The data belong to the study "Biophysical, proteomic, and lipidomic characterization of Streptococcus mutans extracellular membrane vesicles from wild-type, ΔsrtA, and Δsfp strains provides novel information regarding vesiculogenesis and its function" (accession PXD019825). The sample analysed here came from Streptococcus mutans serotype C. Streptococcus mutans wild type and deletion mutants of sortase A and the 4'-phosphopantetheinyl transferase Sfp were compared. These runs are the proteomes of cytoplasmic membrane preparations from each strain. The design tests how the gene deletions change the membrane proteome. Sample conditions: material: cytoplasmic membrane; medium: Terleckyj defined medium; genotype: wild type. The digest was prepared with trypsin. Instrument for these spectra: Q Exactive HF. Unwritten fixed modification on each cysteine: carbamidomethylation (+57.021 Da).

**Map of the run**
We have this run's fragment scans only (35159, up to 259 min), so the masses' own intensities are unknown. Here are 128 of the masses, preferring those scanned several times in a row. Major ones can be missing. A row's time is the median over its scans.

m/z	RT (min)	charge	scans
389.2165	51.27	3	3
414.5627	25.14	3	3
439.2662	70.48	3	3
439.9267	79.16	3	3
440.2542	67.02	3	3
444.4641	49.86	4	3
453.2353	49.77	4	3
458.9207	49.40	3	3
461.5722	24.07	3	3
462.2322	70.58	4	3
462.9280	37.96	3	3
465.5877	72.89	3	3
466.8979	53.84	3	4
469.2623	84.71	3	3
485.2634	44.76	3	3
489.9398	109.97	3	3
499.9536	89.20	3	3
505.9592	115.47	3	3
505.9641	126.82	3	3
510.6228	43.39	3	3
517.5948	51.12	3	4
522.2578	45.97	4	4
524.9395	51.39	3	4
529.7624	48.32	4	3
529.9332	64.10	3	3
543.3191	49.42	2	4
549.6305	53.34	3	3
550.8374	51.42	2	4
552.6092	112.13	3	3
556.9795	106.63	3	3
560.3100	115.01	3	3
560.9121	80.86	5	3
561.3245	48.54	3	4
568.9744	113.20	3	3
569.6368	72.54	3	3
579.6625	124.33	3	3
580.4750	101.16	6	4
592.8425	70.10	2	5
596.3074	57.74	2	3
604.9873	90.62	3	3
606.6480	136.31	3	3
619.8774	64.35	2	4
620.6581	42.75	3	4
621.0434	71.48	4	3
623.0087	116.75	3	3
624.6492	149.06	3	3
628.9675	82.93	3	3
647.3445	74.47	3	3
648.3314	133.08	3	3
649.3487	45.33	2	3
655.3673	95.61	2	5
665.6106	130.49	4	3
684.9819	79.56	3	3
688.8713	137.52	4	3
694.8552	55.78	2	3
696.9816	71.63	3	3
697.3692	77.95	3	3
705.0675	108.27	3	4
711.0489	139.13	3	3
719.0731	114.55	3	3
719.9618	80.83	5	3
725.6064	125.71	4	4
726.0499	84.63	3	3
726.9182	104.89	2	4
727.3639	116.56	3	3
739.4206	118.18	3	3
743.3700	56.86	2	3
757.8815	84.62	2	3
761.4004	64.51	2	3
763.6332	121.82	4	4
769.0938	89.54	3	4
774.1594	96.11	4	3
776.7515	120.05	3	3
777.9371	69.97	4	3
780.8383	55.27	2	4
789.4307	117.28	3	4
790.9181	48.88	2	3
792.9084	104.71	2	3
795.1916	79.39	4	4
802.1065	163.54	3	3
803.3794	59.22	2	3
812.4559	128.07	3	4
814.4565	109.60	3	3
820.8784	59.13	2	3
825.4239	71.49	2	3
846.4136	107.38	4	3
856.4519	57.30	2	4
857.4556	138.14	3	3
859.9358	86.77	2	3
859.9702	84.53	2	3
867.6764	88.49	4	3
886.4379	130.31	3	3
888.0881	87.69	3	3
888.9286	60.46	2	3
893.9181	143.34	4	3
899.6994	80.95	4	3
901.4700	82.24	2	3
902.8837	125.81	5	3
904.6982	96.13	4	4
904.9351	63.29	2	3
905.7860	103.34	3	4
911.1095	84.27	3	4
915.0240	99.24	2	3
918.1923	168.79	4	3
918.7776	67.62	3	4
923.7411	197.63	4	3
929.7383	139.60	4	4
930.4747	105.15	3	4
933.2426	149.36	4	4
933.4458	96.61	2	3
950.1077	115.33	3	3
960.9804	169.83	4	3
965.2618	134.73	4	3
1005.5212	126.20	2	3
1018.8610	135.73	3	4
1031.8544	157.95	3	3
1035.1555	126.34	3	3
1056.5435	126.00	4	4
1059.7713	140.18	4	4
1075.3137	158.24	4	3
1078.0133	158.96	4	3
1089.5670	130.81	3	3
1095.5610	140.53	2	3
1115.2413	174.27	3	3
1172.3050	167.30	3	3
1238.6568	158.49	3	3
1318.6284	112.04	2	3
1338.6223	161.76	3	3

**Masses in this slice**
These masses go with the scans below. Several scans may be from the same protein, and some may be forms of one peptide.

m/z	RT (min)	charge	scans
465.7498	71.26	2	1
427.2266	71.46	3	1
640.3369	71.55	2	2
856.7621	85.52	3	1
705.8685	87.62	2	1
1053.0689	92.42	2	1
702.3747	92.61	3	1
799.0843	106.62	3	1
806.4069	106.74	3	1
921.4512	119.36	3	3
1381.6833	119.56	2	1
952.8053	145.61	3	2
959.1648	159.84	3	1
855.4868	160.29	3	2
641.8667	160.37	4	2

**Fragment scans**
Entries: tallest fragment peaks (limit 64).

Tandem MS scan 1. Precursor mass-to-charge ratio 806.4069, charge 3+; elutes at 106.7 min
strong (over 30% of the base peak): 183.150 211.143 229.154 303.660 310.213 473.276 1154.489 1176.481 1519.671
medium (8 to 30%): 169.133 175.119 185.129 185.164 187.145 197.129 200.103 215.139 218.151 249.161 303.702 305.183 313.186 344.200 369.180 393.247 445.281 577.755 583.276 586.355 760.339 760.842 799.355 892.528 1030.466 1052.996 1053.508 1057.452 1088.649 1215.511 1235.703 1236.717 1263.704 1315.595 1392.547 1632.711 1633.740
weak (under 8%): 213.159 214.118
Proposed peptide: no reliable match

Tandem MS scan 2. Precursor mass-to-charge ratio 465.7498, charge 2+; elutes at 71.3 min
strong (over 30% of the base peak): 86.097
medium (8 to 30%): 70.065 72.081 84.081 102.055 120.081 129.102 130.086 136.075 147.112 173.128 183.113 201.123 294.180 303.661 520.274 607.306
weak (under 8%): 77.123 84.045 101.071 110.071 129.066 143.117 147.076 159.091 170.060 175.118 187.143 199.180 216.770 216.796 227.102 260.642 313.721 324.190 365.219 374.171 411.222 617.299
Proposed peptide: [Gln->pyro-Glu]-QVLSPEFK (confidence 98%)
Ion assignments: 86.097 = imm(L/I) | 520.274 = y4 | 72.081 = imm(V) | 120.081 = imm(F) | 129.102 = y1-H2O | 84.081 = imm(K-NH3) | 294.180 = y2 | 147.112 = y1 | 70.065 = imm(P) | 173.128 = int LS-CO | 183.113 = a2 | 102.055 = imm(E) | 607.306 = y5 | 201.123 = int LS | 130.086 = y1-NH3 | 227.102 = int PE | 84.045 = a1 | 101.071 = imm(Q) | 324.190 = b3 | 411.222 = b4 | 374.171 = int PEF | 260.642 = y4(2+)

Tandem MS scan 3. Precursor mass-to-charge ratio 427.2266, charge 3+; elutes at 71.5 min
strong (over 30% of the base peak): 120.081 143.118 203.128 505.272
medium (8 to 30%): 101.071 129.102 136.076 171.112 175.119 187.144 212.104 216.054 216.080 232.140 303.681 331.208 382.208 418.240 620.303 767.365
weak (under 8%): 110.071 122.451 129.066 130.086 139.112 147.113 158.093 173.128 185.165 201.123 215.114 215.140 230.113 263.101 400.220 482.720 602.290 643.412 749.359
Proposed peptide: GLQTIFDSSVGR (confidence 99%)
Ion assignments: 120.081 = imm(F) | 143.118 = a2 | 505.272 = y5 | 232.140 = y2 | 620.303 = y6 | 418.240 = y4 | 331.208 = y3 | 101.071 = imm(Q) | 175.119 = y1 | 187.144 = int TI-CO | 171.112 = b2 | 767.365 = y7 | 382.208 = b4-H2O | 212.104 = int QT-H2O | 602.290 = y6-H2O | 263.101 = int FD | 400.220 = b4 | 215.114 = y2-NH3 | 158.093 = y1-NH3 | 749.359 = y7-H2O | 215.140 = int TI | 230.113 = int QT

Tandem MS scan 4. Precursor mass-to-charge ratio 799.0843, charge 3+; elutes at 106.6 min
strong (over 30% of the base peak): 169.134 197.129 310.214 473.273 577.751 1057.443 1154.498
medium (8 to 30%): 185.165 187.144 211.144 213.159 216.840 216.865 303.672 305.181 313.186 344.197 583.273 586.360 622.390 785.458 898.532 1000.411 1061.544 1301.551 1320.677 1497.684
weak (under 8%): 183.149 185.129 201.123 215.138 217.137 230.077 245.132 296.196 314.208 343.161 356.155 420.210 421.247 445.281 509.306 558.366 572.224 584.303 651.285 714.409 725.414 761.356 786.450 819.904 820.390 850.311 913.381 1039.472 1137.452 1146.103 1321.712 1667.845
Proposed peptide: IAQPLVYIPVFPGSNSEYDSAK (confidence 90%)
Ion assignments: 1154.498 = y11 | 577.751 = y11(2+) | 197.129 = int PV | 310.214 = int PLV | 1057.443 = y10 | 473.273 = int PLVY | 169.134 = int PV-CO | 586.360 = int PLVYI | 785.458 = b7 | 185.165 = int LV-CO | 211.144 = int PL | 1301.551 = y12 | 898.532 = b8 | 1000.411 = y9 | 344.197 = int PVF | 213.159 = int LV | 1497.684 = y14 | 313.186 = b3 | 622.390 = b6 | 305.181 = y3 | 583.273 = y5 | 651.285 = y12(2+) | 913.381 = y8 | 185.129 = b2 | 201.123 = y2-NH3 | 183.149 = int PL-CO | 1137.452 = y11-NH3 | 420.210 = y4 | 356.155 = int PGSN

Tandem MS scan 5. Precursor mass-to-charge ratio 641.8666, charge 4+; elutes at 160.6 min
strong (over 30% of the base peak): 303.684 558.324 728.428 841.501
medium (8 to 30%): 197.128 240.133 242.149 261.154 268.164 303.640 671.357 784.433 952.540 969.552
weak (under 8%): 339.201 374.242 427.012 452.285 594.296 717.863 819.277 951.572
Proposed peptide: FGQPVAALLGSIEAQIQLGLPSIGGK (confidence 90%)
Ion assignments: 558.324 = y6 | 728.428 = y8 | 841.501 = y9 | 671.357 = b7 | 784.433 = b8 | 261.154 = y3 | 268.164 = int PVA | 242.149 = int QI | 952.540 = y10-NH3 | 197.128 = int PV | 374.242 = y4 | 452.285 = int PVAAL | 951.572 = y10-H2O | 339.201 = int PVAA

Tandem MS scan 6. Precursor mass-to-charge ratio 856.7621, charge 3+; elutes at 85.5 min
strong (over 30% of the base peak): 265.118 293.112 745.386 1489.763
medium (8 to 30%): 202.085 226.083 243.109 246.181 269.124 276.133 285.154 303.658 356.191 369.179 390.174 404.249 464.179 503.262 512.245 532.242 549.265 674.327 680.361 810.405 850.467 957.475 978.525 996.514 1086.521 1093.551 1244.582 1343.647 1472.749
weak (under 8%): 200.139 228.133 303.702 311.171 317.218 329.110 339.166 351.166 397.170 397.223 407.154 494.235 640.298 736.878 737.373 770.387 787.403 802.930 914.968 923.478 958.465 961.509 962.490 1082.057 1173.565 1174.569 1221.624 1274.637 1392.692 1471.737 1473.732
Proposed peptide: YENGLFQNIPGNKDQGLFESAVK (confidence 99%)
Ion assignments: 1489.763 = y14 | 745.386 = y14(2+) | 265.118 = a2 | 293.112 = b2 | 276.133 = int FQ | 285.154 = int NGL | 390.174 = int FQN | 1093.551 = y10 | 850.467 = y8 | 404.249 = y4 | 978.525 = y9 | 243.109 = int QN | 356.191 = int QNI | 996.514 = y18(2+) | 1472.749 = y14-NH3 | 680.361 = y6 | 246.181 = y2 | 503.262 = int LFQN | 269.124 = int PGN | 512.245 = int PGNKD | 464.179 = b4 | 200.139 = int NI-CO | 397.223 = y7(2+) | 736.878 = y14-NH3(2+) | 407.154 = b3 | 317.218 = y3 | 228.133 = int NI

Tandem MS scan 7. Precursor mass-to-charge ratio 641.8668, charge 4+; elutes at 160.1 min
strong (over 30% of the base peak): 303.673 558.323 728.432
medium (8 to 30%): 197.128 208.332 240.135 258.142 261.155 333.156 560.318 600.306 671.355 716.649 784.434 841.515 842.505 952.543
The same precursor as scan 5. Shared peaks include that scan's b7, b8, y3, y6, y8 and y9.
Proposed peptide: FGQPVAALLGSIEAQIQLGLPSIGGK (confidence 90%)
Ion assignments: 558.323 = y6 | 728.432 = y8 | 841.515 = y9 | 671.355 = b7 | 333.156 = b3 | 784.434 = b8 | 952.543 = y10-NH3 | 600.306 = b6 | 258.142 = int LGS | 240.135 = int LGS-H2O | 197.128 = int PV | 261.155 = y3

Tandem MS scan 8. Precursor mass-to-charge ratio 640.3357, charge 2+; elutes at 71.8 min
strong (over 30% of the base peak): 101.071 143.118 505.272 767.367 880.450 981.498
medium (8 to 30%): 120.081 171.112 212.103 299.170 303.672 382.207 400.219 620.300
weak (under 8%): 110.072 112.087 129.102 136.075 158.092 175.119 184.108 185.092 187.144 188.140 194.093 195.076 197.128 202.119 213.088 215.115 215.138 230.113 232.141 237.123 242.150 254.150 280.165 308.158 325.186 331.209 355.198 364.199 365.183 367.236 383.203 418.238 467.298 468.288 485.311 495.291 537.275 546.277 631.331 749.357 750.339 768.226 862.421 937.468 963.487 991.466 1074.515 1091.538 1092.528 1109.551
The same neutral mass as scan 3, at another charge and at about the same time. Shared peaks include that scan's b4, y1, y2, y3, y4, y5, y6 and y7.
Proposed peptide: GLQTIFDSSVGR (confidence 99%)
Ion assignments: 767.367 = y7 | 505.272 = y5 | 981.498 = y9 | 880.450 = y8 | 101.071 = imm(Q) | 143.118 = a2 | 382.207 = b4-H2O | 620.300 = y6 | 212.103 = int QT-H2O | 171.112 = b2 | 400.219 = b4 | 299.170 = b3 | 120.081 = imm(F) | 230.113 = int QT | 175.119 = y1 | 546.277 = y10-H2O(2+) | 232.141 = y2 | 495.291 = b5-H2O | 418.238 = y4 | 1092.528 = y10-NH3 | 963.487 = y9-H2O | 1109.551 = y10 | 749.357 = y7-H2O | 331.209 = y3 | 242.150 = int LQ | 187.144 = int TI-CO | 1091.538 = y10-H2O | 197.128 = int TI-H2O | 215.138 = int TI | 750.339 = y7-NH3 | 202.119 = int QT-CO | 158.092 = y1-NH3 | 112.087 = imm(R-NH3) | 862.421 = b8 | 215.115 = y2-NH3 | 631.331 = prec-H2O(2+)

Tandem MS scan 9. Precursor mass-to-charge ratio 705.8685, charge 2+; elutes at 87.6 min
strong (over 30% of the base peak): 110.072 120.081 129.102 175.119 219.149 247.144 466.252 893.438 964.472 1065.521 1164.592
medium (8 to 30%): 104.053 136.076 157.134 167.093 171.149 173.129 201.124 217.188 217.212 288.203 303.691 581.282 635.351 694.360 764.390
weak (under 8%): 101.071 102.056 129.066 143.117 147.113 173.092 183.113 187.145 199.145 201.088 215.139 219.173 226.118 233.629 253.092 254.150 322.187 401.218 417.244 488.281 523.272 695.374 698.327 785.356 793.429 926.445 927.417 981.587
Proposed peptide: FVVTAEEFAELR (confidence 99%)
Ion assignments: 219.149 = a2 | 120.081 = imm(F) | 1065.521 = y9 | 247.144 = b2 | 1164.592 = y10 | 964.472 = y8 | 893.438 = y7 | 175.119 = y1 | 764.390 = y6 | 288.203 = y2 | 635.351 = y5 | 201.124 = int VT | 173.129 = int VT-CO | 171.149 = int VV-CO | 183.113 = int VT-H2O | 102.056 = imm(E) | 488.281 = y4 | 199.145 = int VV | 173.092 = int TA | 417.244 = y3 | 201.088 = int AE

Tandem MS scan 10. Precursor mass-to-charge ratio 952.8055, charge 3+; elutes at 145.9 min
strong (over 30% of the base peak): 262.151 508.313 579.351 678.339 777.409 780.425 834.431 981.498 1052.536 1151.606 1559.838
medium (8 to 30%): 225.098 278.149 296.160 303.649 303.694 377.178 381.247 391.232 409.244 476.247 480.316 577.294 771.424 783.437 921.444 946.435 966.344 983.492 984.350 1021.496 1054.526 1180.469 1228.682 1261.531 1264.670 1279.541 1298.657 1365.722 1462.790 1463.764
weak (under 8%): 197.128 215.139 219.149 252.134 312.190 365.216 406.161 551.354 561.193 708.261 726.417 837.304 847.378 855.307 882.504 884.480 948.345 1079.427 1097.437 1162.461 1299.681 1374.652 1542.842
Proposed peptide: DSMSGTFEELTVPPTLVAFGVTTVDSR (confidence 99%)
Ion assignments: 834.431 = y8 | 262.151 = y2 | 981.498 = y9 | 780.425 = y15(2+) | 1052.536 = y10 | 678.339 = y6 | 508.313 = int PPTLV | 1559.838 = y15 | 579.351 = int PPTLVA | 1151.606 = y11 | 777.409 = y7 | 409.244 = int PPTL | 1279.541 = b12-H2O | 296.160 = int PPT | 278.149 = int PPT-H2O | 577.294 = y5 | 1180.469 = b11-H2O | 1462.790 = y14 | 966.344 = b9-H2O | 476.247 = y4 | 984.350 = b9 | 771.424 = y15-H2O(2+) | 1365.722 = y13 | 377.178 = y3 | 406.161 = int FEE | 708.261 = b7-H2O | 561.193 = b6-H2O | 837.304 = b8-H2O | 312.190 = int PTL | 215.139 = int LT | 855.307 = b8 | 1079.427 = b10-H2O | 197.128 = int VP | 1097.437 = b10

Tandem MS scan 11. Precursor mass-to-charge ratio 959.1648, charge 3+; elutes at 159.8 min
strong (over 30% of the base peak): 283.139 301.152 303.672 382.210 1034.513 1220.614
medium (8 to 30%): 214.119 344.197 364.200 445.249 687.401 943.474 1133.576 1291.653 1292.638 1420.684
Proposed peptide: VNSVPFVTLNEAAIEASVDTMVDNIVK (confidence 90%)
Ion assignments: 283.139 = b3-H2O | 301.152 = b3 | 1220.614 = y11 | 382.210 = b4-H2O | 1034.513 = y9 | 214.119 = b2 | 1291.653 = y12 | 344.197 = int VPF | 1420.684 = y13 | 687.401 = y6 | 1133.576 = y10

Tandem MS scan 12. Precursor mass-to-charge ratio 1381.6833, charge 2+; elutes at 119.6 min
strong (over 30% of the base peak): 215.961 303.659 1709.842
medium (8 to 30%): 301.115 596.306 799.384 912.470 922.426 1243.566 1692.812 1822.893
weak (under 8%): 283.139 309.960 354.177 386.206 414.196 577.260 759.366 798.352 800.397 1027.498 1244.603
Proposed peptide: TVGENIYYIPGQAISEDINFDYIK (confidence 90%)
Ion assignments: 1243.566 = y10 | 1822.893 = y16 | 799.384 = y6 | 922.426 = b8-H2O | 1692.812 = y15-NH3 | 912.470 = y7 | 414.196 = int GENI | 759.366 = b7-H2O | 1027.498 = y8 | 283.139 = int PGQ

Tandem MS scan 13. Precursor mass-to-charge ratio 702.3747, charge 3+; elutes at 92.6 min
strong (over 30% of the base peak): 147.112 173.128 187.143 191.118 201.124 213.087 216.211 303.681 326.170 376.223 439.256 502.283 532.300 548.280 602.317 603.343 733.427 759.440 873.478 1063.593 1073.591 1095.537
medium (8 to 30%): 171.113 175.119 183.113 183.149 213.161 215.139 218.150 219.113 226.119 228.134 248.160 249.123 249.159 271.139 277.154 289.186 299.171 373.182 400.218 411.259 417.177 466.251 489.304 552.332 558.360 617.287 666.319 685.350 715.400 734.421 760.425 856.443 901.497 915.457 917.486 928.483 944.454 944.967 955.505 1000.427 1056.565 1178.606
Proposed peptide: IGQTVADFTVTVNGVNLSAAK (confidence 90%)
Ion assignments: 873.478 = y9 | 759.440 = y8 | 603.343 = y6 | 1073.591 = y11 | 201.124 = y2-NH3 | 147.112 = y1 | 376.223 = y4 | 915.457 = b9-H2O | 856.443 = y9-NH3 | 218.150 = y2 | 1056.565 = y11-NH3 | 299.171 = b3 | 489.304 = y5 | 289.186 = y3 | 685.350 = b7 | 171.113 = b2 | 400.218 = b4 | 271.139 = int VNG

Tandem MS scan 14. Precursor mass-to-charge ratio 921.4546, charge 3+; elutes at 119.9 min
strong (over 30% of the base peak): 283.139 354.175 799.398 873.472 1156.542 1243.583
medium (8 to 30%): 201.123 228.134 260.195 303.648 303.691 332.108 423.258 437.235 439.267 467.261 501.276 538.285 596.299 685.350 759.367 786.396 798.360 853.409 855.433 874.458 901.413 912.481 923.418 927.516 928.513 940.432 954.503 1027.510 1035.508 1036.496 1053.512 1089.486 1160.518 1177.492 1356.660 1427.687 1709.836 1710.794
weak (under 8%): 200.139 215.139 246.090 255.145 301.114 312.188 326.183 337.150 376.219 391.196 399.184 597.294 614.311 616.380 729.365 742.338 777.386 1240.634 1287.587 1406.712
The same neutral mass as scan 12, in a different charge state and at about the same time. Shared peaks include that scan's y6, y7, y8 and y10.
Proposed peptide: TVGENIYYIPGQAISEDINFDYIK (confidence 99%)
Ion assignments: 1243.583 = y10 | 283.139 = int PGQ | 354.175 = int PGQA | 799.398 = y6 | 1156.542 = y9 | 1027.510 = y8 | 1356.660 = y11 | 912.481 = y7 | 201.123 = b2 | 467.261 = int PGQAI | 1035.508 = b9-H2O | 940.432 = b8 | 923.418 = b8-NH3 | 538.285 = y4 | 1053.512 = b9 | 855.433 = y15(2+) | 596.299 = b6-H2O | 1427.687 = y12 | 228.134 = int NI | 1036.496 = b9-NH3 | 423.258 = y3 | 332.108 = int SED | 759.367 = b7-H2O | 685.350 = y5 | 1709.836 = y15 | 260.195 = y2 | 301.114 = int GEN | 614.311 = b6 | 597.294 = b6-NH3 | 777.386 = b7 | 200.139 = int NI-CO | 391.196 = y6-H2O(2+) | 1406.712 = b13

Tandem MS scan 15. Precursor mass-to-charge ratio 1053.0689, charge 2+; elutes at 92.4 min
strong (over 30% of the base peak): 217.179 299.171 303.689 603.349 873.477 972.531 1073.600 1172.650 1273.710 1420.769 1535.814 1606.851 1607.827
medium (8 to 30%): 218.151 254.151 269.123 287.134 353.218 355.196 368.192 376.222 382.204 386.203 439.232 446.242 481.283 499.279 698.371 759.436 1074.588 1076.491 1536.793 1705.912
The same neutral mass as scan 13, at another charge and at about the same time. Recurring here: that scan's b3, y2, y4, y6, y8, y9 and y11.
Proposed peptide: IGQTVADFTVTVNGVNLSAAK (confidence 99%)
Ion assignments: 1073.600 = y11 | 1606.851 = y16 | 873.477 = y9 | 1273.710 = y13 | 1535.814 = y15 | 603.349 = y6 | 1172.650 = y12 | 1420.769 = y14 | 299.171 = b3 | 972.531 = y10 | 759.436 = y8 | 376.222 = y4 | 382.204 = b4-H2O | 1705.912 = y17 | 269.123 = int GQT-H2O | 481.283 = b5-H2O | 287.134 = int GQT | 386.203 = int GQTV | 499.279 = b5 | 218.151 = y2

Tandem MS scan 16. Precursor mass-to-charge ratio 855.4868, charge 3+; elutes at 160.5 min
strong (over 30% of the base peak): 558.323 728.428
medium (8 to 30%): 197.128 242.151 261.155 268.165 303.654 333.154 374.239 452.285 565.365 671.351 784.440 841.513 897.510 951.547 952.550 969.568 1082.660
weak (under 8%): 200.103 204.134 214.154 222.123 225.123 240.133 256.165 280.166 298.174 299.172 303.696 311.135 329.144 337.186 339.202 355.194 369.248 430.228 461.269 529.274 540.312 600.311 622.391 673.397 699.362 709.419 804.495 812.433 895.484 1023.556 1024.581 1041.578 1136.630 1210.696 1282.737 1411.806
The same neutral mass as scan 7, in a different charge state and at about the same time. The peaks in common include scan 7's b3, b6, b7, b8, y3, y6, y8 and y9.
Proposed peptide: FGQPVAALLGSIEAQIQLGLPSIGGK (confidence 99%)
Ion assignments: 558.323 = y6 | 728.428 = y8 | 841.513 = y9 | 261.155 = y3 | 952.550 = y10-NH3 | 969.568 = y10 | 784.440 = b8 | 333.154 = b3 | 1082.660 = y11 | 897.510 = b9 | 242.151 = int QI | 452.285 = int PVAAL | 374.239 = y4 | 268.165 = int PVA | 671.351 = b7 | 197.128 = int PV | 951.547 = y10-H2O | 529.274 = b5 | 339.202 = int PVAA | 600.311 = b6 | 540.312 = y6-H2O | 1023.556 = b11-H2O | 200.103 = int AQ | 1136.630 = b12-H2O | 329.144 = int EAQ | 1210.696 = y12 | 1041.578 = b11 | 204.134 = y2 | 369.248 = int AALL | 298.174 = int LPS | 280.166 = int LPS-H2O | 299.172 = int QLG | 311.135 = int EAQ-H2O | 461.269 = y5 | 256.165 = int AAL | 355.194 = int GLPS | 214.154 = int QI-CO

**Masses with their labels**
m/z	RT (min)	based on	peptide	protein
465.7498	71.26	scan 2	[Gln->pyro-Glu]-QVLSPEFK	purL
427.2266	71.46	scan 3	GLQTIFDSSVGR	purL
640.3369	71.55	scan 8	GLQTIFDSSVGR	purL
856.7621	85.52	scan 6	YENGLFQNIPGNKDQGLFESAVK	purL
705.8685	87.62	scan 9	FVVTAEEFAELR	purL
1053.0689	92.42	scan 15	IGQTVADFTVTVNGVNLSAAK	purL
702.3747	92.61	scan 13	IGQTVADFTVTVNGVNLSAAK	purL
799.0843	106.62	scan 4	IAQPLVYIPVFPGSNSEYDSAK	purL
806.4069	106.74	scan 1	unknown	-
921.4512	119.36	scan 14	TVGENIYYIPGQAISEDINFDYIK	purL
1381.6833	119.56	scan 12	TVGENIYYIPGQAISEDINFDYIK	purL
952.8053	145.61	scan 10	DSMSGTFEELTVPPTLVAFGVTTVDSR	purL
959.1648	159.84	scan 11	VNSVPFVTLNEAAIEASVDTMVDNIVK	purL
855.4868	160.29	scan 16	FGQPVAALLGSIEAQIQLGLPSIGGK	purL
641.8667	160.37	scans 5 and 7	FGQPVAALLGSIEAQIQLGLPSIGGK	purL

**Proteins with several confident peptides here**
- Scans 2, 3, 4, 5, 6, 7, 8, 9, 10, 11, 12, 13, 14, 15 and 16: 10 peptides of Phosphoribosylformylglycinamidine synthase, (FGAM synthase) (purL, Q8DWL5). These scans cover residues 653-664, 756-840, 913-933, 974-995, 1004-1030, 1152-1163 and 1214-1236 of its 1241 residues.